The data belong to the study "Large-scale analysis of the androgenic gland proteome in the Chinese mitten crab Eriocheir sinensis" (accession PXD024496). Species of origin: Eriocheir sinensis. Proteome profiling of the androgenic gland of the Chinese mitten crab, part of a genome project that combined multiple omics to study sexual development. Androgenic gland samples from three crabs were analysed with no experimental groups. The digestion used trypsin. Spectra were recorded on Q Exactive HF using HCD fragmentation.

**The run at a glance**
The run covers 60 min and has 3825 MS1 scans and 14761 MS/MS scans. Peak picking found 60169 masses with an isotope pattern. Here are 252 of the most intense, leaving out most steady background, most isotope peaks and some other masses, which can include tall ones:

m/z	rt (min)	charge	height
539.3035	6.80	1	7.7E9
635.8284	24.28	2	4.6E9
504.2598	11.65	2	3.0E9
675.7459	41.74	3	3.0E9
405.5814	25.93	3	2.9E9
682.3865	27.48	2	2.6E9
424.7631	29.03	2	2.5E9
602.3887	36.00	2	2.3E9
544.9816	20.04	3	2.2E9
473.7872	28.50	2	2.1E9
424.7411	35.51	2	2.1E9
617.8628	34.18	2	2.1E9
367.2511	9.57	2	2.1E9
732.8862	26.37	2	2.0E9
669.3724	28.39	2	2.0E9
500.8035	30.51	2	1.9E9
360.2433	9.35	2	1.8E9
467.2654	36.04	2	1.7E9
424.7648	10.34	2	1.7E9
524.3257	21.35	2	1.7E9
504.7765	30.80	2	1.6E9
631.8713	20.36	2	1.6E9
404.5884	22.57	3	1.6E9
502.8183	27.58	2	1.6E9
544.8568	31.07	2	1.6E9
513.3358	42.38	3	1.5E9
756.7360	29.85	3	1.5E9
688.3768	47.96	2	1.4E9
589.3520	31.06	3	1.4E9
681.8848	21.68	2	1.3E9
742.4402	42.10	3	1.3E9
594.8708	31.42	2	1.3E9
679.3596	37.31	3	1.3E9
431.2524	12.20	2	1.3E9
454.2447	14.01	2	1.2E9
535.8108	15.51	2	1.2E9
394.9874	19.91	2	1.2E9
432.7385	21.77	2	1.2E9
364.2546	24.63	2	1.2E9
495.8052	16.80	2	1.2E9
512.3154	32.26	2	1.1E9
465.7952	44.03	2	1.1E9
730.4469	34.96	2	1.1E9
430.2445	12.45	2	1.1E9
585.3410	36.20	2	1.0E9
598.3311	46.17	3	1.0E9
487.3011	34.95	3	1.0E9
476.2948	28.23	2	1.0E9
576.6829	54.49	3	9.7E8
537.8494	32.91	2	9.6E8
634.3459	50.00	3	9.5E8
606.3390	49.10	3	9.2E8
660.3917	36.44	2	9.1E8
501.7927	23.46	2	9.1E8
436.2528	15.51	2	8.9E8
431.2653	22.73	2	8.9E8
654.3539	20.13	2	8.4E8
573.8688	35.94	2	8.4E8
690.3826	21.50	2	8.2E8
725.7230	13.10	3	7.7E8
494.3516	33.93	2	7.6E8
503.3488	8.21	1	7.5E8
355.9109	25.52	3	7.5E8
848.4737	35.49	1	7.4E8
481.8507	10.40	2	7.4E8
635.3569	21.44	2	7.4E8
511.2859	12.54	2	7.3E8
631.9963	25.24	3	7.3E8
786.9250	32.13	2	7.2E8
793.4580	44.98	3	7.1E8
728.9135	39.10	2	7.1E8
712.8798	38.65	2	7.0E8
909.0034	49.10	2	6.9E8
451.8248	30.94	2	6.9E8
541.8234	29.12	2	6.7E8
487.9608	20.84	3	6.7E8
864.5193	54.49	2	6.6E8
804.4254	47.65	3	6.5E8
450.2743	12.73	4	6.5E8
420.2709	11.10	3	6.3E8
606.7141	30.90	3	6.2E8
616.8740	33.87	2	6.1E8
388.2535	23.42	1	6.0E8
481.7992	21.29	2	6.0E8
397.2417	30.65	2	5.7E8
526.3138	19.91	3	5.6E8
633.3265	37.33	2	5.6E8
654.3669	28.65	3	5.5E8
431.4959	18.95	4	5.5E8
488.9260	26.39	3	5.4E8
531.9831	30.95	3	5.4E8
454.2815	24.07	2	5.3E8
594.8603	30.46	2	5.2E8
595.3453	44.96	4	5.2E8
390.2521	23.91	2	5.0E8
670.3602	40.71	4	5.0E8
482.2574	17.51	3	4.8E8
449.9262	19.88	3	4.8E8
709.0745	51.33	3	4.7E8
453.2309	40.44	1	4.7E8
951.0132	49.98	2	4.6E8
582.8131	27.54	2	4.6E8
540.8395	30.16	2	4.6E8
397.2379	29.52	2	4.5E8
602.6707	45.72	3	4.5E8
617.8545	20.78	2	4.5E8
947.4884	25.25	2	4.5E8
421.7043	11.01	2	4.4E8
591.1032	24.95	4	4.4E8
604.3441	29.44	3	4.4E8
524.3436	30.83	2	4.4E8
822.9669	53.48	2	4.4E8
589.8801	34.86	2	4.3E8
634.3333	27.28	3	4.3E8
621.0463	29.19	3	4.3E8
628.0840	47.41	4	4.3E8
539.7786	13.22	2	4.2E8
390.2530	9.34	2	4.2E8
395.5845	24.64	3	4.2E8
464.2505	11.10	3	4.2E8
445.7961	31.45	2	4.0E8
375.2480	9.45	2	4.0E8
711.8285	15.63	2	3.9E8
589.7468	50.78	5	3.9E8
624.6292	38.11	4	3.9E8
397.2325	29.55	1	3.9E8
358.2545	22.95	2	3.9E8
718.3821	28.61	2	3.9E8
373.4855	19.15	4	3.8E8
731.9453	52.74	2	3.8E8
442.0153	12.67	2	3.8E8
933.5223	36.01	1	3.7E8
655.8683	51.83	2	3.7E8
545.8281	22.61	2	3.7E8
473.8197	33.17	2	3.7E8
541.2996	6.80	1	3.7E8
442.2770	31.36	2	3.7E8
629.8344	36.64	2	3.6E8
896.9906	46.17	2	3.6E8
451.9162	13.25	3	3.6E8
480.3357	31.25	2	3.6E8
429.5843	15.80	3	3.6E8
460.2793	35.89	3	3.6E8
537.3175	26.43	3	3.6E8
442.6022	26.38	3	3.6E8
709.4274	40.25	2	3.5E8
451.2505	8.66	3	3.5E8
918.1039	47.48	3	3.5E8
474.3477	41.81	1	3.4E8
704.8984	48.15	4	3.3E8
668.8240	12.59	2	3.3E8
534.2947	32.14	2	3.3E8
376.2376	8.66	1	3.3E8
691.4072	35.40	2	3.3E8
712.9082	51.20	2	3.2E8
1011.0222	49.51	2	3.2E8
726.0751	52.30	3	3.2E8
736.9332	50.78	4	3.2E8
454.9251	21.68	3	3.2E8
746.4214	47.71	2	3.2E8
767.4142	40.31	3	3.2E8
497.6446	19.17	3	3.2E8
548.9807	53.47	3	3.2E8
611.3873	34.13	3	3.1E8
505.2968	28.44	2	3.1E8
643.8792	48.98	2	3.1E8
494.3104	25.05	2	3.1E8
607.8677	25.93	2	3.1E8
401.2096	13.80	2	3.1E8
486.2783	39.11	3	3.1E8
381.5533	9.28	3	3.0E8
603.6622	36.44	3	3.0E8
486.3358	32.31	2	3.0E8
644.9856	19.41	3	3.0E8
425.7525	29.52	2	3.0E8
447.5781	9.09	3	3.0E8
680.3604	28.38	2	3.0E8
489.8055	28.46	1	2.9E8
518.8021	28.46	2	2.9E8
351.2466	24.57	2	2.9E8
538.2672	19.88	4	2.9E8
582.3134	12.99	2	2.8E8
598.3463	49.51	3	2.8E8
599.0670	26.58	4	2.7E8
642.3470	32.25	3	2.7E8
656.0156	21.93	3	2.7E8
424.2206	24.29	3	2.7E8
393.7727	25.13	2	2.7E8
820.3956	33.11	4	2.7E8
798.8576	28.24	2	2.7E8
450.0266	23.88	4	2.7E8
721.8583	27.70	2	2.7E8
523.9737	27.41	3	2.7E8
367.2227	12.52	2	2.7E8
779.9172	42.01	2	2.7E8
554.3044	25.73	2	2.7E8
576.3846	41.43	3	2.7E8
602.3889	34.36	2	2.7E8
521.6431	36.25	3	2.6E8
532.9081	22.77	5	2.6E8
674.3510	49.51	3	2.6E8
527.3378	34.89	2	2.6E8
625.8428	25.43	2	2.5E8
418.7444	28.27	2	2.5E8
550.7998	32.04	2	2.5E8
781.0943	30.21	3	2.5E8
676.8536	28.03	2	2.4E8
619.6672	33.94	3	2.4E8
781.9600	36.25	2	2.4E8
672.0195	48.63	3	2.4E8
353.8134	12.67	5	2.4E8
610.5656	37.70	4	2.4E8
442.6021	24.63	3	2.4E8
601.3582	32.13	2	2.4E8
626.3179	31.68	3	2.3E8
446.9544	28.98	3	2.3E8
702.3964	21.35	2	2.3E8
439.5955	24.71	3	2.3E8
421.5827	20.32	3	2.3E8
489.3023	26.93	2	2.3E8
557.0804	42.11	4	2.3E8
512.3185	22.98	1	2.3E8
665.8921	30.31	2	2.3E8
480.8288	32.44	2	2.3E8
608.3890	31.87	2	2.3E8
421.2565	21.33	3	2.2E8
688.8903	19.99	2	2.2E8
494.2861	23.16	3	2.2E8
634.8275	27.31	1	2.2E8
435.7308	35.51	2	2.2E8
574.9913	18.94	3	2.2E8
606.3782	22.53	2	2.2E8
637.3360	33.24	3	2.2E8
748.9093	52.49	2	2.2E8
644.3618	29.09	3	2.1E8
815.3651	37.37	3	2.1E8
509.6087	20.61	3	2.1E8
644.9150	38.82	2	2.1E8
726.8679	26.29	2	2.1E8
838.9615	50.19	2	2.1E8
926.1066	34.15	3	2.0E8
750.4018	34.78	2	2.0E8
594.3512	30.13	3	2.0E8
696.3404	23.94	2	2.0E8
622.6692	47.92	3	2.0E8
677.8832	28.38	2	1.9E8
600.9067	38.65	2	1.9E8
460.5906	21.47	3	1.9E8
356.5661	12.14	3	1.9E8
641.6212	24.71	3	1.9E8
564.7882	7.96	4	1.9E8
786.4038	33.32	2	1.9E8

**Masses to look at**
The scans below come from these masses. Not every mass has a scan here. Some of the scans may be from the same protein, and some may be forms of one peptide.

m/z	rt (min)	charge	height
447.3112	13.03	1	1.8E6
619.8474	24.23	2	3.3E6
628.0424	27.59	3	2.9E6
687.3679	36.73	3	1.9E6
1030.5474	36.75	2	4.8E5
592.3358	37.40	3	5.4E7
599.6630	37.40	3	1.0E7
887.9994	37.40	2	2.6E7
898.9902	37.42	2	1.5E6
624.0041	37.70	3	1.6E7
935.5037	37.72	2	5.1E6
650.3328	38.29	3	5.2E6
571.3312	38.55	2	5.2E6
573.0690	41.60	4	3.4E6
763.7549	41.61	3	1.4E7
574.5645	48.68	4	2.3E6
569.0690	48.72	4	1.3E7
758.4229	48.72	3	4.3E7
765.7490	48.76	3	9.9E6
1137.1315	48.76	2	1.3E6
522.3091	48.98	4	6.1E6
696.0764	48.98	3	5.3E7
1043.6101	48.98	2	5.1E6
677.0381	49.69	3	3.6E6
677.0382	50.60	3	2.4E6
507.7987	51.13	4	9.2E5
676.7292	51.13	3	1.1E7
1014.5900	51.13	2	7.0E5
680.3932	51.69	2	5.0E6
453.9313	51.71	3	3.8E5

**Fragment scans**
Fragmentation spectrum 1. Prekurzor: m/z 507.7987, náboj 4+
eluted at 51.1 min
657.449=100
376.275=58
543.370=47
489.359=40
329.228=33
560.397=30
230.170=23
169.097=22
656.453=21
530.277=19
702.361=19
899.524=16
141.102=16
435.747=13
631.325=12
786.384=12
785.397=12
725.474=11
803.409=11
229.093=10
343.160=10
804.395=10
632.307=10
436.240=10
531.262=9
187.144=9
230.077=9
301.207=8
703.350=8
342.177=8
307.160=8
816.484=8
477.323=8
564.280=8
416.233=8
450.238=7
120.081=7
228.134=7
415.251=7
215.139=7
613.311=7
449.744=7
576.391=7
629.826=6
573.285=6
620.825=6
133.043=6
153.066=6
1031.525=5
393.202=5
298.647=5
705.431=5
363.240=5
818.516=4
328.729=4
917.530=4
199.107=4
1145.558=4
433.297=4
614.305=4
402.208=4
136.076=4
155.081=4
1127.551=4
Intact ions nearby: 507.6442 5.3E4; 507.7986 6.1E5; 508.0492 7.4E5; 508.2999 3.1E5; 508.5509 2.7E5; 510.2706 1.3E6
Fragment assignments: 141.102 = PA-28 internal; 169.097 = PA internal; 187.144 = TI-28 internal; 215.139 = TI internal; 228.134 = NL internal; 230.077 = ND internal; 230.170 = cleaved tag; 301.207 = b1; 329.228 = y4(2+); 343.160 = IN(deam)N internal; 376.275 = y1; 415.251 = b2; 489.359 = y2; 530.277 = b3; 543.370 = y3-17; 560.397 = y3; 613.311 = b4-18; 631.325 = b4; 657.449 = y4; 702.361 = b5; 785.397 = b6-18; 786.384 = b6-17; 803.409 = b6; 1031.525 = b8; 1127.551 = b9-18; 1145.558 = b9
Peptide: (tmt)-ANDTATIN(deam)NLLPAIK(tmt), likely; alternatively (tmt)-ANDTATINN(deam)LLPAIK(tmt), unlikely
Protein: superoxide dismutase (MnSOD, I6LKW8, Eriocheir sinensis)

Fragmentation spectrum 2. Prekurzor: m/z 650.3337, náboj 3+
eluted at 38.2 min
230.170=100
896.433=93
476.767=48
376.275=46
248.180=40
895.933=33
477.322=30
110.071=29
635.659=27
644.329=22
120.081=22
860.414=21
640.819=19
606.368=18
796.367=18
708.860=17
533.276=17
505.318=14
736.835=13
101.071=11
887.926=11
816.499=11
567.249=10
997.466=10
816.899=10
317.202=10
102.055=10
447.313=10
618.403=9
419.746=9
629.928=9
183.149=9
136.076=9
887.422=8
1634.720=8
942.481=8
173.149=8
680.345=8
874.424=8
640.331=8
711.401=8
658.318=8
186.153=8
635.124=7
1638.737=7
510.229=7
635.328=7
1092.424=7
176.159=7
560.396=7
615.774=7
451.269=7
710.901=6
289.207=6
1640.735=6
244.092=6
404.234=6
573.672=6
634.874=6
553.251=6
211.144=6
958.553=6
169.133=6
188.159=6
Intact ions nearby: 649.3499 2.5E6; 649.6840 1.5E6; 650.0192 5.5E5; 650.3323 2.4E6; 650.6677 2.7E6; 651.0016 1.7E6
Fragment assignments: nothing assigned
Peptide: no reliable match

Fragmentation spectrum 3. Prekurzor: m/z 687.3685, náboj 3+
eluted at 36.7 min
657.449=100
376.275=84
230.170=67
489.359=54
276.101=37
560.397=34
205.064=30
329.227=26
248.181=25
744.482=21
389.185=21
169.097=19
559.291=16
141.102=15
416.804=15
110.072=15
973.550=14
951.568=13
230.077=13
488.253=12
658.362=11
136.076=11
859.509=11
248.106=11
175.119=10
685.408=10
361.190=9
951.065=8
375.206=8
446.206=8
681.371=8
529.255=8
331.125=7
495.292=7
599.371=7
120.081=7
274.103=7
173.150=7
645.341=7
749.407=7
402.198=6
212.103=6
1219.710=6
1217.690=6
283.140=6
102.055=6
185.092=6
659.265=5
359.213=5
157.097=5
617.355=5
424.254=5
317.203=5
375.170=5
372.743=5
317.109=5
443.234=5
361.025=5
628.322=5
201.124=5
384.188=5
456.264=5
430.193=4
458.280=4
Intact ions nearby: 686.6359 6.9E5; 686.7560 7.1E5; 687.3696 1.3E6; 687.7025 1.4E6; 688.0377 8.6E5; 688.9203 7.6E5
Fragment assignments: 141.102 = PA-28 internal; 157.097 = GV internal; 169.097 = PA internal; 185.092 = SP internal; 201.124 = VT internal; 205.064 = b2; 212.103 = b3-64; 230.077 = ND internal; 230.170 = cleaved tag; 248.106 = a3; 274.103 = TGD internal; 276.101 = b3; 317.109 = NDS internal; 329.227 = y4(2+); 331.125 = TGDG internal; 361.190 = a4; 372.743 = y5(2+); 376.275 = y1; 389.185 = b4; 424.254 = b5-64; 488.253 = b5; 489.359 = y2; 495.292 = b6-64; 559.291 = b6; 560.397 = y3; 657.449 = y4; 658.362 = b7; 744.482 = y5; 859.509 = y6; 973.550 = y7
Peptide: M(ox)GAIVAVTGDGVNDSPALK(tmt), confident
Protein: Sodium/potassium-transporting ATPase subunit alpha (R4VGQ9, Eriocheir sinensis)

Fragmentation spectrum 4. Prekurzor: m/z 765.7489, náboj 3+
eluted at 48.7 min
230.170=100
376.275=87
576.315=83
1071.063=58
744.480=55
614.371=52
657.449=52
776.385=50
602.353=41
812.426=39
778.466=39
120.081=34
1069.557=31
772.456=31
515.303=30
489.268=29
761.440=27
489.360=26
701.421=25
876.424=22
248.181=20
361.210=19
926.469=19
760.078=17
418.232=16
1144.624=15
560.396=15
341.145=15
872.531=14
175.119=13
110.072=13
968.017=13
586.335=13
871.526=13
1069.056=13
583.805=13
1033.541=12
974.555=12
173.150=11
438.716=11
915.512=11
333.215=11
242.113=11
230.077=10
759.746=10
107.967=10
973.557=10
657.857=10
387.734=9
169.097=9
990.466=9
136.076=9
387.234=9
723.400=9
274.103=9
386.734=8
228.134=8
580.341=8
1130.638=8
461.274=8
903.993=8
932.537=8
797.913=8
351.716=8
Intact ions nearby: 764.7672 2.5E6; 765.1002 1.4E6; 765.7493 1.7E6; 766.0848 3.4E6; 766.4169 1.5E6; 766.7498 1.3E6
Fragment assignments: nothing assigned
Peptide: none found

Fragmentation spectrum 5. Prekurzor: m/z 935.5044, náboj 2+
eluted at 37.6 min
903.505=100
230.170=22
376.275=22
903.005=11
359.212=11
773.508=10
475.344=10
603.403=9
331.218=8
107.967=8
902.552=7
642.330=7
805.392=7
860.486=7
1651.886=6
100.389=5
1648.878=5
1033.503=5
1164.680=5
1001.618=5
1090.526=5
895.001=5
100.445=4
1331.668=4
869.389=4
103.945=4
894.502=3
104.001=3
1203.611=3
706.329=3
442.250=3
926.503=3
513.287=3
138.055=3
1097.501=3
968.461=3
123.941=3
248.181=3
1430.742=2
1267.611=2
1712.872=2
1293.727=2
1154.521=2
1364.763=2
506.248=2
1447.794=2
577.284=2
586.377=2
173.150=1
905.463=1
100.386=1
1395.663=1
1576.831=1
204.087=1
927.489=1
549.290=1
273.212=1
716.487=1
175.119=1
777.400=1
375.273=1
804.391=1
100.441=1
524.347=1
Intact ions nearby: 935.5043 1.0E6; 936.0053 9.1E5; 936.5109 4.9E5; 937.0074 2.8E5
Fragment assignments: 230.170 = cleaved tag; 331.218 = a1; 359.212 = b1; 376.275 = y1; 442.250 = b2-64; 475.344 = y2; 506.248 = b2; 513.287 = b3-64; 549.290 = a3; 577.284 = b3; 586.377 = y3-17; 603.403 = y3; 642.330 = b4-64; 706.329 = b4; 716.487 = y4; 773.508 = y5; 805.392 = b5-64; 869.389 = b5; 902.552 = y6; 903.505 = prec-64(2+); 926.503 = prec-18(2+); 968.461 = b6; 1001.618 = y7; 1033.503 = b7-64; 1090.526 = b8-64; 1097.501 = b7; 1154.521 = b8; 1164.680 = y8; 1203.611 = b9-64; 1267.611 = b9; 1293.727 = y9; 1331.668 = b10-64; 1364.763 = y10; 1395.663 = b10; 1430.742 = b11-64; 1447.794 = y11-64
Peptide: (tmt)-EM(ox)AEYVEGIQVK(tmt), confident
Protein: superoxide dismutase (MnSOD, I6LKW8, Eriocheir sinensis)

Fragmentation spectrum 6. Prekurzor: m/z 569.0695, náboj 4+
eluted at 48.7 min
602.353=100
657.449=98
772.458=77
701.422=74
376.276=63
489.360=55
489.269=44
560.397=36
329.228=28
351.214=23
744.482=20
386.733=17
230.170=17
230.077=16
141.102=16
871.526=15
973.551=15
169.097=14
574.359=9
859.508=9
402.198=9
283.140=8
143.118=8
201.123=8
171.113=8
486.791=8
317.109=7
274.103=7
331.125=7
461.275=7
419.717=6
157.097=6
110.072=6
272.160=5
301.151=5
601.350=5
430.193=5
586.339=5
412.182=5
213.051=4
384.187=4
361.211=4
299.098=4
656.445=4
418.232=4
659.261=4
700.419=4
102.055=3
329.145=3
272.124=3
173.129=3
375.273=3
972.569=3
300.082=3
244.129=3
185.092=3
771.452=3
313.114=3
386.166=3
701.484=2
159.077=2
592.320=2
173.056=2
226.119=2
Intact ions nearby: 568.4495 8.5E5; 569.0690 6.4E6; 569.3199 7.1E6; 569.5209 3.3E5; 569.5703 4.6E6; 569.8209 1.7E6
Relative to scan 3, this peptide measures about 213.17 Da heavier. Recurring here: that scan's y1, y2, y3, y4, y4(2+), y5, y6 and y7. Shifted by that mass: scan 3's b2 to 418.232, b3 to 489.269, b4 to 602.353, b5 to 701.422, b6 to 772.458.
Fragment assignments: 141.102 = PA-28 internal; 143.118 = VA-28 internal; 157.097 = GV internal; 159.077 = TG internal; 169.097 = PA internal; 171.113 = VA internal; 173.056 = GD internal; 173.129 = VT-28 internal; 185.092 = SP internal; 201.123 = VT internal; 230.077 = ND internal; 230.170 = cleaved tag; 272.124 = DGV internal; 272.160 = AVT internal; 274.103 = TGD internal; 299.098 = NDS-18 internal; 317.109 = NDS internal; 329.145 = VND internal; 329.228 = y4(2+); 331.125 = TGDG internal; 361.211 = b1; 376.276 = y1; 386.166 = DGVN internal; 418.232 = b2; 461.275 = a3; 489.269 = b3; 489.360 = y2; 560.397 = y3; 574.359 = a4; 602.353 = b4; 657.449 = y4; 701.422 = b5; 744.482 = y5; 772.458 = b6; 859.508 = y6; 871.526 = b7; 972.569 = b8; 973.551 = y7
Peptide: (tmt)-MGAIVAVTGDGVNDSPALK(tmt), confident
Protein: Sodium/potassium-transporting ATPase subunit alpha (R4VGQ9, Eriocheir sinensis)

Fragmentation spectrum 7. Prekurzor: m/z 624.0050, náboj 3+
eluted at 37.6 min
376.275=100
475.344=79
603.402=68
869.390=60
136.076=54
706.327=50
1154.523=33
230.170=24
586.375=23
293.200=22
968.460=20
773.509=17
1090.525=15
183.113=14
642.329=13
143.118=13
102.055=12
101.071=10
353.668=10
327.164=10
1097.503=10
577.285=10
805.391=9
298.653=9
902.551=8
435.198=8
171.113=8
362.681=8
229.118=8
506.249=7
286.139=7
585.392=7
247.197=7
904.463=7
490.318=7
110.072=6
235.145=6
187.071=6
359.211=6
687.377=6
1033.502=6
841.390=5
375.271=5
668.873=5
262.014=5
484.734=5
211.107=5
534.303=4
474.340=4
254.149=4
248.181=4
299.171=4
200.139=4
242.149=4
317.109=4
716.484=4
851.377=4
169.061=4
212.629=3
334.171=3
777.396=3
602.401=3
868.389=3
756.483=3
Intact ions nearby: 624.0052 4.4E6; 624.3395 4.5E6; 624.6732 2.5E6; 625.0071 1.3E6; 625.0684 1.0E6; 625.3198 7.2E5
Same neutral mass as scan 5, in a different charge state and at about the same time. Shared peaks include that scan's b7, b8, y1, y2, y3, y4, y5 and y6.
Fragment assignments: 101.071 = imm Q; 102.055 = imm E; 136.076 = imm Y; 143.118 = GI-28 internal; 169.061 = EG-18 internal; 171.113 = GI internal; 187.071 = EG internal; 211.107 = VE-18 internal; 229.118 = VE internal; 230.170 = cleaved tag; 242.149 = IQ internal; 286.139 = VEG internal; 299.171 = GIQ internal; 359.211 = b1; 376.275 = y1; 475.344 = y2; 506.249 = b2; 577.285 = b3; 585.392 = y3-18; 586.375 = y3-17; 603.402 = y3; 642.329 = b4-64; 706.327 = b4; 716.484 = y4; 756.483 = y5-17; 773.509 = y5; 805.391 = b5-64; 841.390 = a5; 851.377 = b5-18; 869.390 = b5; 902.551 = y6; 904.463 = b6-64; 968.460 = b6; 1033.502 = b7-64; 1090.525 = b8-64; 1097.503 = b7; 1154.523 = b8
Peptide: (tmt)-EM(ox)AEYVEGIQVK(tmt), confident
Protein: superoxide dismutase (MnSOD, I6LKW8, Eriocheir sinensis)

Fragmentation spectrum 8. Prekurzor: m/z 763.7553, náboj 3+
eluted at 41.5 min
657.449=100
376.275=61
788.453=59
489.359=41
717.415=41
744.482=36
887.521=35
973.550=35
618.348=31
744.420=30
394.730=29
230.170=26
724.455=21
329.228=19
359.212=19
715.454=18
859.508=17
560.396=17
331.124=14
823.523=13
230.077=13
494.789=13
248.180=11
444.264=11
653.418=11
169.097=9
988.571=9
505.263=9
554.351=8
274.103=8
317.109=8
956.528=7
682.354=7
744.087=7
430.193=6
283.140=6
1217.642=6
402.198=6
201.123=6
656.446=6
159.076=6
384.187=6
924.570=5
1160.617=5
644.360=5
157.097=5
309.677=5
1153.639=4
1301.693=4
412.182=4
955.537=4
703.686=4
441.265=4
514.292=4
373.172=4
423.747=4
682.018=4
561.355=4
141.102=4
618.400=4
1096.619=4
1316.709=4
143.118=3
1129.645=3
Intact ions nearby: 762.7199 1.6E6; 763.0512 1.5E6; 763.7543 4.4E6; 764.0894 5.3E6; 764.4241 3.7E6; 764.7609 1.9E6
Against scan 3, this peptide measures about 229.16 Da heavier. Recurring here: that scan's y1, y2, y3, y4, y4(2+), y5, y6 and y7. Shifted by that mass: scan 3's b3 to 505.263, b4 to 618.348, b5 to 717.415, b6 to 788.453, b7 to 887.521.
Fragment assignments: 141.102 = PA-28 internal; 157.097 = GV internal; 159.076 = TG internal; 169.097 = PA internal; 201.123 = VT internal; 230.077 = ND internal; 230.170 = cleaved tag; 274.103 = TGD internal; 317.109 = NDS internal; 329.228 = y4(2+); 331.124 = TGDG internal; 373.172 = VTGD internal; 376.275 = y1; 441.265 = b3-64; 489.359 = y2; 505.263 = b3; 554.351 = b4-64; 560.396 = y3; 618.348 = b4; 653.418 = b5-64; 657.449 = y4; 717.415 = b5; 724.455 = b6-64; 744.482 = y5; 788.453 = b6; 823.523 = b7-64; 859.508 = y6; 887.521 = b7; 924.570 = b8-64; 955.537 = y7-18; 956.528 = y7-17; 973.550 = y7; 988.571 = b8; 1096.619 = b10-64; 1129.645 = y9; 1153.639 = b11-64; 1160.617 = b10; 1217.642 = b11; 1301.693 = y11; 1316.709 = b12
Peptide: (tmt)-M(ox)GAIVAVTGDGVNDSPALK(tmt), confident
Protein: Sodium/potassium-transporting ATPase subunit alpha (R4VGQ9, Eriocheir sinensis)

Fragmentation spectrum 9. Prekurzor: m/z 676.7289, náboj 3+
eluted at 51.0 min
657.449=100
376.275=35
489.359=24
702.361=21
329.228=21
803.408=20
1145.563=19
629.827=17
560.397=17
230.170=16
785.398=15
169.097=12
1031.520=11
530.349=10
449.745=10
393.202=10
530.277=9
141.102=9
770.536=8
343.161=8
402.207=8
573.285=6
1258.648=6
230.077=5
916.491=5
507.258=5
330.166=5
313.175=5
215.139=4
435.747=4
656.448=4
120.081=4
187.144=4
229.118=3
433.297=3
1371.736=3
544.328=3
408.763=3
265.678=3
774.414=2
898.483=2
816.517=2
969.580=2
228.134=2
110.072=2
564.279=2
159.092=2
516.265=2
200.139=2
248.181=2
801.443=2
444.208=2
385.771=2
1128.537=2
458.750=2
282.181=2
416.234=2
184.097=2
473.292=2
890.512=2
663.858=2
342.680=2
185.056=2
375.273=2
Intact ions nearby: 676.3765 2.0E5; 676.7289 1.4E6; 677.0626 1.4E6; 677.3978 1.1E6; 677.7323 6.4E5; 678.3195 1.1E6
Fragment assignments: 141.102 = PA-28 internal; 169.097 = PA internal; 187.144 = TI-28 internal; 200.139 = NL-28 internal; 215.139 = TI internal; 228.134 = NL internal; 229.118 = IN(deam) internal; 230.077 = ND internal; 230.170 = cleaved tag; 282.181 = LPA internal; 329.228 = y4(2+); 330.166 = TIN(deam) internal; 343.161 = IN(deam)N internal; 376.275 = y1; 385.771 = y5(2+); 444.208 = TIN(deam)N internal; 489.359 = y2; 530.277 = b3; 560.397 = y3; 657.449 = y4; 702.361 = b5; 770.536 = y5; 785.398 = b6-18; 803.408 = b6; 898.483 = b7-18; 916.491 = b7; 1031.520 = b8; 1128.537 = b9-17; 1145.563 = b9; 1258.648 = b10; 1371.736 = b11
Peptide: (tmt)-ANDTATIN(deam)NLLPAIK(tmt), confident
Protein: superoxide dismutase (MnSOD, I6LKW8, Eriocheir sinensis)

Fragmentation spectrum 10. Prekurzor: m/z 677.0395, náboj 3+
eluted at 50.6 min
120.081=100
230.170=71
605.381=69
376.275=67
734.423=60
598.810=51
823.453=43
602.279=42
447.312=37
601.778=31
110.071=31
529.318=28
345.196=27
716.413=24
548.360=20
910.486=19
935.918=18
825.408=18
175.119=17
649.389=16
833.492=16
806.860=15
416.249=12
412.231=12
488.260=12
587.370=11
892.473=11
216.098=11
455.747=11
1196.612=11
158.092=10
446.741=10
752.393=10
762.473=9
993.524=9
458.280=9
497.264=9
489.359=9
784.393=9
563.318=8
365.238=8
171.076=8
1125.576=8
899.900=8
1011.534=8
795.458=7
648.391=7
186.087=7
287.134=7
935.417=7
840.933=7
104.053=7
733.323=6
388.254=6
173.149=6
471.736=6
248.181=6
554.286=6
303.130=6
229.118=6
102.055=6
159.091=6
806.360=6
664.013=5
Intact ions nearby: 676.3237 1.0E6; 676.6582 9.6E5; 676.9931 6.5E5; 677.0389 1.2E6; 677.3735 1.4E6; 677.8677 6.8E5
Fragment assignments: 102.055 = imm E; 120.081 = imm F; 158.092 = NA-28 internal; 186.087 = NA internal; 216.098 = TN internal; 229.118 = VE internal; 230.170 = cleaved tag; 287.134 = TNA internal; 303.130 = STN internal; 345.196 = b1; 376.275 = y1; 447.312 = y2; 458.280 = b2; 529.318 = b3; 548.360 = y3; 587.370 = y4-18; 605.381 = y4; 716.413 = y5-18; 734.423 = y5; 795.458 = a5; 823.453 = b5; 833.492 = y6; 892.473 = b6-18; 910.486 = b6; 993.524 = b7-18; 1011.534 = b7; 1125.576 = b8; 1196.612 = b9
Peptide: (tmt)-N(deam)LAFFSTNAVEGTAK(tmt), confident
Protein: Sodium/potassium-transporting ATPase subunit alpha (R4VGQ9, Eriocheir sinensis)

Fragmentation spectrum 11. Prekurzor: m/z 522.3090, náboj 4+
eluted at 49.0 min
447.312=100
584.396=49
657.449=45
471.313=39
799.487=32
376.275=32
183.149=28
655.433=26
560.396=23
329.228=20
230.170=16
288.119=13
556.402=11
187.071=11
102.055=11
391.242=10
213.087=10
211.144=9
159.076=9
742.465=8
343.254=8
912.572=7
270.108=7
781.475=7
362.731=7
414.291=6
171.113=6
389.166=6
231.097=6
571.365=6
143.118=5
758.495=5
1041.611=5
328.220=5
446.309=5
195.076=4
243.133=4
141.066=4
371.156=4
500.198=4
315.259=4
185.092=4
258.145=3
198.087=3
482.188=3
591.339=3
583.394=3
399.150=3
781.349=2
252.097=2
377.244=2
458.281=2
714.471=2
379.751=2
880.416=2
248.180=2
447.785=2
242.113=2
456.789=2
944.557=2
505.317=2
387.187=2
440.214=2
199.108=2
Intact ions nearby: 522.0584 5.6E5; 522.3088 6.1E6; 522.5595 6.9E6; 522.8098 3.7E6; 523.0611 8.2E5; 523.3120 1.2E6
Fragment assignments: 102.055 = imm E; 141.066 = AS-18 internal; 143.118 = GL-28 internal; 159.076 = AS internal; 171.113 = GL internal; 183.149 = PI-28 internal; 187.071 = GE internal; 199.108 = TP internal; 211.144 = PI internal; 213.087 = ET-18 internal; 230.170 = cleaved tag; 231.097 = ET internal; 243.133 = LE internal; 258.145 = SGL internal; 270.108 = ETG-18 internal; 288.119 = ETG internal; 315.259 = a1; 329.228 = y4(2+); 343.254 = b1; 376.275 = y1; 379.751 = y5(2+); 387.187 = SGLE internal; 389.166 = TGET internal; 414.291 = b2; 447.312 = y2; 471.313 = b3; 556.402 = a4; 560.396 = y3; 584.396 = b4; 655.433 = b5; 657.449 = y4; 714.471 = a6; 742.465 = b6; 758.495 = y5; 781.475 = b7-18; 799.487 = b7; 912.572 = b8; 944.557 = y7; 1041.611 = b9
Peptide: (tmt)-IAGLASGLETGETPIAK(tmt), confident
Protein: Sodium/potassium-transporting ATPase subunit alpha (R4VGQ9, Eriocheir sinensis)

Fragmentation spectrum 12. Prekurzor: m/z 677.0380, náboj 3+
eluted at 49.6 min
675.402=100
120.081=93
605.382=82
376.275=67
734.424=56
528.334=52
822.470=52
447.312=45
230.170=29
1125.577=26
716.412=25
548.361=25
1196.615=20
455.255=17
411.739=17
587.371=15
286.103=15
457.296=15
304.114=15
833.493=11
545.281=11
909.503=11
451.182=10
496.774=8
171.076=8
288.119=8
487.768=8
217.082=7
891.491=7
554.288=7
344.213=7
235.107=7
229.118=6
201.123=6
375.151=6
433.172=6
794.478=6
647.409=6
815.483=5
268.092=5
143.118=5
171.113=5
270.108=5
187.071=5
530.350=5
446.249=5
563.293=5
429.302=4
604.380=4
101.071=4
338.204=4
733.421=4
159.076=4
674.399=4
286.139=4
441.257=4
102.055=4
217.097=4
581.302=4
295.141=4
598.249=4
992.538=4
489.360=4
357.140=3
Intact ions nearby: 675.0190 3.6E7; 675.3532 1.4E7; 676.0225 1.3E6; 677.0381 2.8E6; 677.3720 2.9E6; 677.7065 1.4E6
The same precursor as scan 10. A modification may sit on another residue here, which would move the fragments between the two sites. Shared peaks include that scan's b8, b9, y1, y2, y3, y4, y5 and y6.
Fragment assignments: 102.055 = imm E; 120.081 = imm F; 143.118 = AV-28 internal; 159.076 = GT internal; 171.113 = AV internal; 187.071 = N(deam)A internal; 201.123 = VE-28 internal; 217.082 = TN(deam) internal; 217.097 = FS-18 internal; 229.118 = VE internal; 230.170 = cleaved tag; 235.107 = FS internal; 270.108 = TN(deam)A-18 internal; 286.103 = STN(deam)-18 internal; 286.139 = N(deam)AV internal; 288.119 = TN(deam)A internal; 295.141 = FF internal; 304.114 = STN(deam) internal; 344.213 = b1; 375.151 = STN(deam)A internal; 376.275 = y1; 429.302 = a2; 447.312 = y2; 451.182 = FSTN(deam) internal; 457.296 = b2; 528.334 = b3; 530.350 = y3-18; 548.361 = y3; 587.371 = y4-18; 605.382 = y4; 647.409 = a4; 675.402 = b4; 716.412 = y5-18; 734.424 = y5; 794.478 = a5; 815.483 = y6-18; 822.470 = b5; 833.493 = y6; 891.491 = b6-18; 909.503 = b6; 992.538 = b7-18; 1125.577 = b8; 1196.615 = b9
Peptide: (tmt)-NLAFFSTN(deam)AVEGTAK(tmt), confident
Protein: Sodium/potassium-transporting ATPase subunit alpha (R4VGQ9, Eriocheir sinensis)

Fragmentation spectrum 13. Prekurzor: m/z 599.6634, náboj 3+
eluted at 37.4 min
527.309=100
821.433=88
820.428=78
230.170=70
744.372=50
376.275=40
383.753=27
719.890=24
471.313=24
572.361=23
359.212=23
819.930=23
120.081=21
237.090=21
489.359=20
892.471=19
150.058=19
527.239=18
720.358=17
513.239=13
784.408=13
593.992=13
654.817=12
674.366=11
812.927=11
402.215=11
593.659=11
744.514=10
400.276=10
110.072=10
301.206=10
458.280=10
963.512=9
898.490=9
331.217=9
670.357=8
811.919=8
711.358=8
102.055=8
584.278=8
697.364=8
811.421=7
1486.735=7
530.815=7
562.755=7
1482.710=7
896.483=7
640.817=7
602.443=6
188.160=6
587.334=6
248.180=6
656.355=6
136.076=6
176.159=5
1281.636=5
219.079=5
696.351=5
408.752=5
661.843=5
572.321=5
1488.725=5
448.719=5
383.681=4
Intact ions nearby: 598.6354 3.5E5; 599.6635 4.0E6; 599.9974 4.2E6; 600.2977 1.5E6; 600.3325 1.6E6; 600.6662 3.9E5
Fragment assignments: 102.055 = imm E; 230.170 = cleaved tag; 331.217 = a1; 359.212 = b1; 376.275 = y1; 458.280 = b2; 489.359 = y2; 527.309 = y8(2+); 572.321 = b3; 593.659 = prec-18(3+); 593.992 = prec-17(3+); 602.443 = y3; 661.843 = y11-17(2+); 670.357 = y11(2+); 719.890 = y12(2+); 744.372 = b5; 744.514 = y5
Peptide: (tmt)-EVNGDASEAALLK(tmt) with a sodium ion in place of a proton (+21.982 Da) (unlocalised), probable
Protein: Sodium/potassium-transporting ATPase subunit alpha (R4VGQ9, Eriocheir sinensis)

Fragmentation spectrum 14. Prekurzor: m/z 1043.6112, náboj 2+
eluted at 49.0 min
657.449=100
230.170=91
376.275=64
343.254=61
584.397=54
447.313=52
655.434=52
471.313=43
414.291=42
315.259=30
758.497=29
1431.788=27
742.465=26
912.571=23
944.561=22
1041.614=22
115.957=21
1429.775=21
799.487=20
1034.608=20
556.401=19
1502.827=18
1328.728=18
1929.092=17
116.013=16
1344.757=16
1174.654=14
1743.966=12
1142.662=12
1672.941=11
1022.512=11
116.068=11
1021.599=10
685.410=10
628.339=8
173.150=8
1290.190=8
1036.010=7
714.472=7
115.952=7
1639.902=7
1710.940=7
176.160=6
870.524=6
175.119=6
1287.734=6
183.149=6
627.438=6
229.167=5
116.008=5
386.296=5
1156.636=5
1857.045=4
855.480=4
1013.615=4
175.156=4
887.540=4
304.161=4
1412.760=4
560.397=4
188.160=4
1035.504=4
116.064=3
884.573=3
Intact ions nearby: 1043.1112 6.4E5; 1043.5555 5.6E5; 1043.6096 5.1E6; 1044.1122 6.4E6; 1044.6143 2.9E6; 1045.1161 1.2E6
Same neutral mass as scan 11, in a different charge state and at about the same time. Recurring here: scan 11's b8, b9, y1, y2, y3, y4, y5 and y7.
Fragment assignments: 230.170 = cleaved tag; 315.259 = a1; 343.254 = b1; 376.275 = y1; 386.296 = a2; 414.291 = b2; 447.313 = y2; 471.313 = b3; 556.401 = a4; 560.397 = y3; 584.397 = b4; 627.438 = a5; 655.434 = b5; 657.449 = y4; 714.472 = a6; 742.465 = b6; 758.497 = y5; 799.487 = b7; 884.573 = a8; 887.540 = y6; 912.571 = b8; 944.561 = y7; 1013.615 = a9; 1034.608 = prec-18(2+); 1041.614 = b9; 1142.662 = b10; 1156.636 = y9-18; 1174.654 = y9; 1287.734 = y10; 1328.728 = b12; 1344.757 = y11; 1429.775 = b13; 1431.788 = y12; 1502.827 = y13; 1639.902 = b15; 1672.941 = y15; 1710.940 = b16; 1743.966 = y16
Peptide: (tmt)-IAGLASGLETGETPIAK(tmt), confident
Protein: Sodium/potassium-transporting ATPase subunit alpha (R4VGQ9, Eriocheir sinensis)

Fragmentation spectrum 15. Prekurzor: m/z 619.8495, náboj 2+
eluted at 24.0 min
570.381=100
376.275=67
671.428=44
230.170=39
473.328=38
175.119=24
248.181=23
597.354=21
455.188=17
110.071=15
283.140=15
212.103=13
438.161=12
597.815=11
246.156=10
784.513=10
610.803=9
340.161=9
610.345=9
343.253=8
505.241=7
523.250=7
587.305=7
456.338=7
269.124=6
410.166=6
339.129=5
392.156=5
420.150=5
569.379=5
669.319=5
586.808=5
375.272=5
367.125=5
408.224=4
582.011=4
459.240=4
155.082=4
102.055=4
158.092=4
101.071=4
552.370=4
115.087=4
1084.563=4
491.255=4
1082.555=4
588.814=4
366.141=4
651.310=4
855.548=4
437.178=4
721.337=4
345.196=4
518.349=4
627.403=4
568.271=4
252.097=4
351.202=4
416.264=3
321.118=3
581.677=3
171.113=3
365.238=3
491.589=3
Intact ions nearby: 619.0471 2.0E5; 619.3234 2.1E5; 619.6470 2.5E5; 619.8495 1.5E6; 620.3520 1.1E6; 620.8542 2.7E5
Fragment assignments: 155.082 = GP internal; 212.103 = PN internal; 230.170 = cleaved tag; 252.097 = b3-18; 269.124 = GPN internal; 283.140 = PNA internal; 340.161 = GPNA internal; 366.141 = b4-18; 367.125 = b4-17; 376.275 = y1; 437.178 = b5-18; 438.161 = b5-17; 455.188 = b5; 473.328 = y2; 552.370 = y3-18; 568.271 = b6; 570.381 = y3; 651.310 = b7-18; 669.319 = b7; 671.428 = y4; 784.513 = y5; 855.548 = y6
Peptide: DGPNALTPPK(tmt), confident
Protein: Sodium/potassium-transporting ATPase subunit alpha (R4VGQ9, Eriocheir sinensis)

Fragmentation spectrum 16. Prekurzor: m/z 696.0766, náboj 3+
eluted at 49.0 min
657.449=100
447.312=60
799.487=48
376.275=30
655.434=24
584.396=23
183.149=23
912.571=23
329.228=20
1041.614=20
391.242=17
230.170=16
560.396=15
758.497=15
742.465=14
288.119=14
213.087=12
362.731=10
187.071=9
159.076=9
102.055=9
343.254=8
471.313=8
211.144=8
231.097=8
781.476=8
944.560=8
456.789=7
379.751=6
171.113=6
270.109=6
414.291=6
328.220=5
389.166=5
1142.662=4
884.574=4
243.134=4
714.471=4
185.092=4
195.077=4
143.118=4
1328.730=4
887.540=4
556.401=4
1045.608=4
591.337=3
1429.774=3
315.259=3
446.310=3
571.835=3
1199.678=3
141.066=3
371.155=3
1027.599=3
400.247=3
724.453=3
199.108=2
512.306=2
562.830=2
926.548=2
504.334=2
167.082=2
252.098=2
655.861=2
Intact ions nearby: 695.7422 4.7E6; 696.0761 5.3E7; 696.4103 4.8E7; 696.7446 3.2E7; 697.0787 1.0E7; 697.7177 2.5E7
The same neutral mass as scan 14, in a different charge state and at about the same time. The peaks in common include scan 14's b13, y1, y2, y3, y4, y5, y6 and y7.
Fragment assignments: 102.055 = imm E; 141.066 = AS-18 internal; 143.118 = GL-28 internal; 159.076 = AS internal; 171.113 = GL internal; 183.149 = PI-28 internal; 187.071 = GE internal; 199.108 = TP internal; 211.144 = PI internal; 213.087 = ET-18 internal; 230.170 = cleaved tag; 231.097 = ET internal; 243.134 = LE internal; 270.109 = ETG-18 internal; 288.119 = ETG internal; 315.259 = a1; 329.228 = y4(2+); 343.254 = b1; 376.275 = y1; 379.751 = y5(2+); 389.166 = TGET internal; 414.291 = b2; 447.312 = y2; 471.313 = b3; 556.401 = a4; 560.396 = y3; 584.396 = b4; 655.434 = b5; 657.449 = y4; 714.471 = a6; 724.453 = b6-18; 742.465 = b6; 758.497 = y5; 781.476 = b7-18; 799.487 = b7; 884.574 = a8; 887.540 = y6; 912.571 = b8; 926.548 = y7-18; 944.560 = y7; 1027.599 = y8-18; 1041.614 = b9; 1045.608 = y8; 1142.662 = b10; 1199.678 = b11; 1328.730 = b12; 1429.774 = b13
Peptide: (tmt)-IAGLASGLETGETPIAK(tmt), confident
Protein: Sodium/potassium-transporting ATPase subunit alpha (R4VGQ9, Eriocheir sinensis)

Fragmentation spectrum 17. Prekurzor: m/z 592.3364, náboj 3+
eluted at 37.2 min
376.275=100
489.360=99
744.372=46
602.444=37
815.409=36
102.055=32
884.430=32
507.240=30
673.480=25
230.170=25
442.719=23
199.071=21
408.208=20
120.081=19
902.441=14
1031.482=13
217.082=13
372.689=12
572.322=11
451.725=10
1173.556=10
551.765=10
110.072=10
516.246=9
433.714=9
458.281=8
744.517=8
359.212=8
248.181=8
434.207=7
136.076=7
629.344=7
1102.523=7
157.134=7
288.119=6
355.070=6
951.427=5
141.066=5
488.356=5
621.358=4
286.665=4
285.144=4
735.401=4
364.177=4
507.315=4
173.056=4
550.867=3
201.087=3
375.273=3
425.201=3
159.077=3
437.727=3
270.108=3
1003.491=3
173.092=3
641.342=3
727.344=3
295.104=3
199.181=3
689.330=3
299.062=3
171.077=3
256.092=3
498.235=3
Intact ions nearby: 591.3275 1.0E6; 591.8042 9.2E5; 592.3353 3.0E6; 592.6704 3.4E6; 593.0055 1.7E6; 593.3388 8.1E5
Relative to scan 13, the neutral mass is about 21.98 Da lighter. Recurring here: scan 13's b1, b2, b3, b5, y1, y2, y3 and y5.
Fragment assignments: 102.055 = imm E; 141.066 = AS-18 internal; 159.077 = AS internal; 173.056 = GD internal; 173.092 = EA-28 internal; 199.071 = SE-18 internal; 201.087 = EA internal; 217.082 = SE internal; 230.170 = cleaved tag; 270.108 = ASE-18 internal; 288.119 = ASE internal; 359.212 = b1; 376.275 = y1; 458.281 = b2; 489.360 = y2; 507.315 = y8-18(2+); 572.322 = b3; 602.444 = y3; 629.344 = b4; 673.480 = y4; 727.344 = b5-17; 744.372 = b5; 744.517 = y5; 815.409 = b6; 884.430 = b7-18; 902.441 = b7; 1003.491 = a8; 1031.482 = b8; 1102.523 = b9; 1173.556 = b10
Peptide: (tmt)-EVNGDASEAALLK(tmt), confident
Protein: Sodium/potassium-transporting ATPase subunit alpha (R4VGQ9, Eriocheir sinensis)

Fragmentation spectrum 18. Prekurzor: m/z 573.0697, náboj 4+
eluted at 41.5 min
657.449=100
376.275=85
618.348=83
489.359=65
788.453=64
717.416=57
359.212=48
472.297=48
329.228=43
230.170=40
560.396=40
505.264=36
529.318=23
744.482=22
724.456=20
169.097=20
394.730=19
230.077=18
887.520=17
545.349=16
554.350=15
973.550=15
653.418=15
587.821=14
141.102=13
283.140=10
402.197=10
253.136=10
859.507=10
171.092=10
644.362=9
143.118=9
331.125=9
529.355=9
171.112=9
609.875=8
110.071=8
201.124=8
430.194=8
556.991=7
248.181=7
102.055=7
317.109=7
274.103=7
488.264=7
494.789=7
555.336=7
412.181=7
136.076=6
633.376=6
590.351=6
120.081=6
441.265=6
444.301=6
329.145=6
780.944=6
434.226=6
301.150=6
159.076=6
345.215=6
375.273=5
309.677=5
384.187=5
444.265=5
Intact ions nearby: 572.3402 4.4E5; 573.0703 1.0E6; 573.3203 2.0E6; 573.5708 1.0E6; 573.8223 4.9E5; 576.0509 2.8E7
Same neutral mass as scan 8, in a different charge state and at about the same time. The peaks in common include that scan's y1, y2, y3, y4, y4(2+), y5, y6 and y7.
Fragment assignments: 141.102 = PA-28 internal; 143.118 = VA-28 internal; 159.076 = TG internal; 169.097 = PA internal; 171.112 = VA internal; 201.124 = VT internal; 230.077 = ND internal; 230.170 = cleaved tag; 274.103 = TGD internal; 317.109 = NDS internal; 329.145 = VND internal; 329.228 = y4(2+); 331.125 = TGDG internal; 376.275 = y1; 434.226 = b2; 441.265 = b3-64; 489.359 = y2; 505.264 = b3; 554.350 = b4-64; 560.396 = y3; 590.351 = a4; 618.348 = b4; 653.418 = b5-64; 657.449 = y4; 717.416 = b5; 724.456 = b6-64; 744.482 = y5; 788.453 = b6; 859.507 = y6; 887.520 = b7; 973.550 = y7
Peptide: (tmt)-M(ox)GAIVAVTGDGVNDSPALK(tmt), confident
Protein: Sodium/potassium-transporting ATPase subunit alpha (R4VGQ9, Eriocheir sinensis)

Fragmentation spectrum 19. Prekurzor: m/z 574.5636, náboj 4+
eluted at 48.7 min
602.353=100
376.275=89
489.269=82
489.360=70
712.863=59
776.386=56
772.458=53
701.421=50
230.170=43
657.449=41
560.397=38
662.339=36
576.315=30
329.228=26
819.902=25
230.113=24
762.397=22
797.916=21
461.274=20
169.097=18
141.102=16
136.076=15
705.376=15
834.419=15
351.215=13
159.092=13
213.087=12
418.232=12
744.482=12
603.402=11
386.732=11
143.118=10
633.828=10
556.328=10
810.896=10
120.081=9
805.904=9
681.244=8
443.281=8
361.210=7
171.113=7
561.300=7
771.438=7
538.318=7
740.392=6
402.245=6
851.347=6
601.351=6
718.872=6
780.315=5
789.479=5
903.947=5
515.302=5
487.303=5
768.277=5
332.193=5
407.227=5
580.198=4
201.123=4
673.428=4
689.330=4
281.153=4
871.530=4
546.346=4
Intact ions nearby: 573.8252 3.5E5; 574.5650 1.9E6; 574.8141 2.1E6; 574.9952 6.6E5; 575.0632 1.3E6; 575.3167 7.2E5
Compared with scan 6, this peptide measures about 21.98 Da heavier. Recurring here: scan 6's b6, b7, y1, y2, y3, y4, y4(2+) and y5.
Fragment assignments: 141.102 = PA-28 internal; 143.118 = VA-28 internal; 169.097 = PA internal; 171.113 = VA internal; 201.123 = VT internal; 230.170 = cleaved tag; 329.228 = y4(2+); 361.210 = b1; 376.275 = y1; 418.232 = b2; 461.274 = a3; 489.269 = b3; 489.360 = y2; 560.397 = y3; 602.353 = b4; 633.828 = y10(2+); 657.449 = y4; 662.339 = y11(2+); 673.428 = a5; 701.421 = b5; 712.863 = y12(2+); 744.482 = y5; 762.397 = y13(2+); 772.458 = b6; 797.916 = y14(2+); 871.530 = b7
Peptide: (tmt)-MGAIVAVTGDGVNDSPALK(tmt) with a sodium ion in place of a proton (+21.982 Da) (unlocalised), probable
Protein: Sodium/potassium-transporting ATPase subunit alpha (R4VGQ9, Eriocheir sinensis)

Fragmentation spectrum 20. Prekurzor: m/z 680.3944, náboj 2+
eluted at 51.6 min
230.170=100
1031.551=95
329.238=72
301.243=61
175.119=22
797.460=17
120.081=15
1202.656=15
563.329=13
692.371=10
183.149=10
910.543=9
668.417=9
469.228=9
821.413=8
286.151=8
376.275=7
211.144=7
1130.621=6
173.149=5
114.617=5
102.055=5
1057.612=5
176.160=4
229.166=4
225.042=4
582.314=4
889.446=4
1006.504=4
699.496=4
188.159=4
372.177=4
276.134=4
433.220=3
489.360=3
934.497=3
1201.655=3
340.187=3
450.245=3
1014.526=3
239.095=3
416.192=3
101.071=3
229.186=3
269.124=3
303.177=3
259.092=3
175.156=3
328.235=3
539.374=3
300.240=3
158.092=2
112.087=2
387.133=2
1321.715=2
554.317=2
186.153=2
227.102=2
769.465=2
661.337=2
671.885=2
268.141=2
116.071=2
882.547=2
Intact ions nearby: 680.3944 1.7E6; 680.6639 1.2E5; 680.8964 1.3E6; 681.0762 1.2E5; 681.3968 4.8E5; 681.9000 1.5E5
Fragment assignments: 101.071 = imm Q; 102.055 = imm E; 112.087 = imm R-17; 120.081 = imm F; 158.092 = y1-17; 175.119 = y1; 183.149 = PI-28 internal; 211.144 = PI internal; 230.170 = cleaved tag; 259.092 = EE internal; 276.134 = FQ internal; 286.151 = y2-17; 301.243 = a1; 303.177 = y2; 329.238 = b1; 340.187 = PIE internal; 372.177 = IEE internal; 433.220 = y3-17; 450.245 = y3; 469.228 = PIEE internal; 539.374 = b3; 563.329 = y4; 582.314 = PIEEL internal; 668.417 = b4; 671.885 = prec-17(2+); 692.371 = y5; 769.465 = a5; 797.460 = b5; 821.413 = y6; 882.547 = a6; 910.543 = b6; 934.497 = y7; 1014.526 = y8-17; 1031.551 = y8; 1057.612 = b7
Peptide: (tmt)-VPIEELFQR, confident
Protein: Sodium/potassium-transporting ATPase subunit alpha (R4VGQ9, Eriocheir sinensis)

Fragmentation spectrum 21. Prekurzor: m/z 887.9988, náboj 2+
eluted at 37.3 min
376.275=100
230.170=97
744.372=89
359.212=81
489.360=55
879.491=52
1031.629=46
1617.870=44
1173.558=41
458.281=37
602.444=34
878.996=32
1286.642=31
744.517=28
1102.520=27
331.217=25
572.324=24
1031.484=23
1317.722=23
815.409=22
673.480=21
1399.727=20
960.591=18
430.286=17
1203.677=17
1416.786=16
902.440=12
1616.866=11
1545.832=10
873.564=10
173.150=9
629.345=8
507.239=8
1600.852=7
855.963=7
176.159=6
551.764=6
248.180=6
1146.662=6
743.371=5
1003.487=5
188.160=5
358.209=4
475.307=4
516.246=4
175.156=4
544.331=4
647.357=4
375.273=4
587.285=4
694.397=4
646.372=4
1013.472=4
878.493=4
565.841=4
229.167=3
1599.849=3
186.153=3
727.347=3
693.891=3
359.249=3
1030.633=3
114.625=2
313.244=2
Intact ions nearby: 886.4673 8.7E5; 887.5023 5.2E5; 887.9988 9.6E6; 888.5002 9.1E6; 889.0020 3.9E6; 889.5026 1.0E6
The same neutral mass as scan 17, at another charge and at about the same time. Recurring here: scan 17's b8, b9, b10, y1, y2, y3, y4 and y5.
Fragment assignments: 230.170 = cleaved tag; 331.217 = a1; 359.212 = b1; 359.249 = y1-17; 376.275 = y1; 430.286 = a2; 458.281 = b2; 489.360 = y2; 544.331 = a3; 572.324 = b3; 602.444 = y3; 629.345 = b4; 673.480 = y4; 727.347 = b5-17; 744.372 = b5; 744.517 = y5; 815.409 = b6; 873.564 = y6; 878.996 = prec-18(2+); 879.491 = prec-17(2+); 902.440 = b7; 960.591 = y7; 1003.487 = a8; 1013.472 = b8-18; 1031.484 = b8; 1031.629 = y8; 1102.520 = b9; 1146.662 = y9; 1173.558 = b10; 1203.677 = y10; 1286.642 = b11; 1317.722 = y11; 1399.727 = b12; 1416.786 = y12
Peptide: (tmt)-EVNGDASEAALLK(tmt), confident
Protein: Sodium/potassium-transporting ATPase subunit alpha (R4VGQ9, Eriocheir sinensis)

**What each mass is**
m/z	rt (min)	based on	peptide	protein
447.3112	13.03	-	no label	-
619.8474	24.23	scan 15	DGPNALTPPK(tmt)	Sodium/potassium-transporting ATPase subunit alpha (R4VGQ9)
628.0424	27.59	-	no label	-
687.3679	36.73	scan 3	M(ox)GAIVAVTGDGVNDSPALK(tmt)	Sodium/potassium-transporting ATPase subunit alpha (R4VGQ9)
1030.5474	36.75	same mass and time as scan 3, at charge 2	M(ox)GAIVAVTGDGVNDSPALK(tmt)	Sodium/potassium-transporting ATPase subunit alpha (R4VGQ9)
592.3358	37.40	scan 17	(tmt)-EVNGDASEAALLK(tmt)	Sodium/potassium-transporting ATPase subunit alpha (R4VGQ9)
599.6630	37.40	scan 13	(tmt)-EVNGDASEAALLK(tmt) with a sodium ion in place of a proton (+21.982 Da) (unlocalised)	Sodium/potassium-transporting ATPase subunit alpha (R4VGQ9)
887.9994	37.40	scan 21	(tmt)-EVNGDASEAALLK(tmt)	Sodium/potassium-transporting ATPase subunit alpha (R4VGQ9)
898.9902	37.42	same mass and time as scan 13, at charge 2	(tmt)-EVNGDASEAALLK(tmt) with a sodium ion in place of a proton (+21.982 Da) (unlocalised)	Sodium/potassium-transporting ATPase subunit alpha (R4VGQ9)
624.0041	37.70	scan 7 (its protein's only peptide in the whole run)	(tmt)-EM(ox)AEYVEGIQVK(tmt)	MnSOD (rests on one peptide)
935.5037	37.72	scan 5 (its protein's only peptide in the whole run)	(tmt)-EM(ox)AEYVEGIQVK(tmt)	MnSOD (rests on one peptide)
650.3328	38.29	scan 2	no label	-
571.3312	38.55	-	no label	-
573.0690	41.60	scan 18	(tmt)-M(ox)GAIVAVTGDGVNDSPALK(tmt)	Sodium/potassium-transporting ATPase subunit alpha (R4VGQ9)
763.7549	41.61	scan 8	(tmt)-M(ox)GAIVAVTGDGVNDSPALK(tmt)	Sodium/potassium-transporting ATPase subunit alpha (R4VGQ9)
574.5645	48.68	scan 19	(tmt)-MGAIVAVTGDGVNDSPALK(tmt) plus a sodium ion in place of a proton (+21.982 Da), site not determined	Sodium/potassium-transporting ATPase subunit alpha (R4VGQ9)
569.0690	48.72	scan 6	(tmt)-MGAIVAVTGDGVNDSPALK(tmt)	Sodium/potassium-transporting ATPase subunit alpha (R4VGQ9)
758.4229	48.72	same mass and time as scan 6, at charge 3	(tmt)-MGAIVAVTGDGVNDSPALK(tmt)	Sodium/potassium-transporting ATPase subunit alpha (R4VGQ9)
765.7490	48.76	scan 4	no label	-
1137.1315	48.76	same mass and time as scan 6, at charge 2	(tmt)-MGAIVAVTGDGVNDSPALK(tmt)	Sodium/potassium-transporting ATPase subunit alpha (R4VGQ9)
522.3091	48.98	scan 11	(tmt)-IAGLASGLETGETPIAK(tmt)	Sodium/potassium-transporting ATPase subunit alpha (R4VGQ9)
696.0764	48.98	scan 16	(tmt)-IAGLASGLETGETPIAK(tmt)	Sodium/potassium-transporting ATPase subunit alpha (R4VGQ9)
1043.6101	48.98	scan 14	(tmt)-IAGLASGLETGETPIAK(tmt)	Sodium/potassium-transporting ATPase subunit alpha (R4VGQ9)
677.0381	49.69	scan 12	(tmt)-NLAFFSTN(deam)AVEGTAK(tmt)	Sodium/potassium-transporting ATPase subunit alpha (R4VGQ9)
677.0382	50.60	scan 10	(tmt)-N(deam)LAFFSTNAVEGTAK(tmt)	Sodium/potassium-transporting ATPase subunit alpha (R4VGQ9)
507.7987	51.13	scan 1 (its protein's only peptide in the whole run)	(tmt)-ANDTATIN(deam)NLLPAIK(tmt) (uncertain)	MnSOD (rests on one peptide)
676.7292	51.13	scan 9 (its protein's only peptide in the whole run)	(tmt)-ANDTATIN(deam)NLLPAIK(tmt)	MnSOD (rests on one peptide)
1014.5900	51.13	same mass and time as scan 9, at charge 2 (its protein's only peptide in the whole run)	(tmt)-ANDTATIN(deam)NLLPAIK(tmt)	MnSOD (rests on one peptide)
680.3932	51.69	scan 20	(tmt)-VPIEELFQR	Sodium/potassium-transporting ATPase subunit alpha (R4VGQ9)
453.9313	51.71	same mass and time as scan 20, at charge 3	(tmt)-VPIEELFQR	Sodium/potassium-transporting ATPase subunit alpha (R4VGQ9)

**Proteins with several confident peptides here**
- Scans 1, 5, 7 and 9: 2 peptides of superoxide dismutase (MnSOD, I6LKW8, Eriocheir sinensis). These scans cover residues 43-54 and 135-149 of its 286 residues.
- Scans 3, 6, 8, 10, 11, 12, 13, 14, 15, 16, 17, 18, 19, 20 and 21: 6 peptides of Sodium/potassium-transporting ATPase subunit alpha (R4VGQ9, Eriocheir sinensis). These scans cover residues 60-68, 89-98, 255-269, 284-300, 460-472 and 722-740 of its 1037 residues.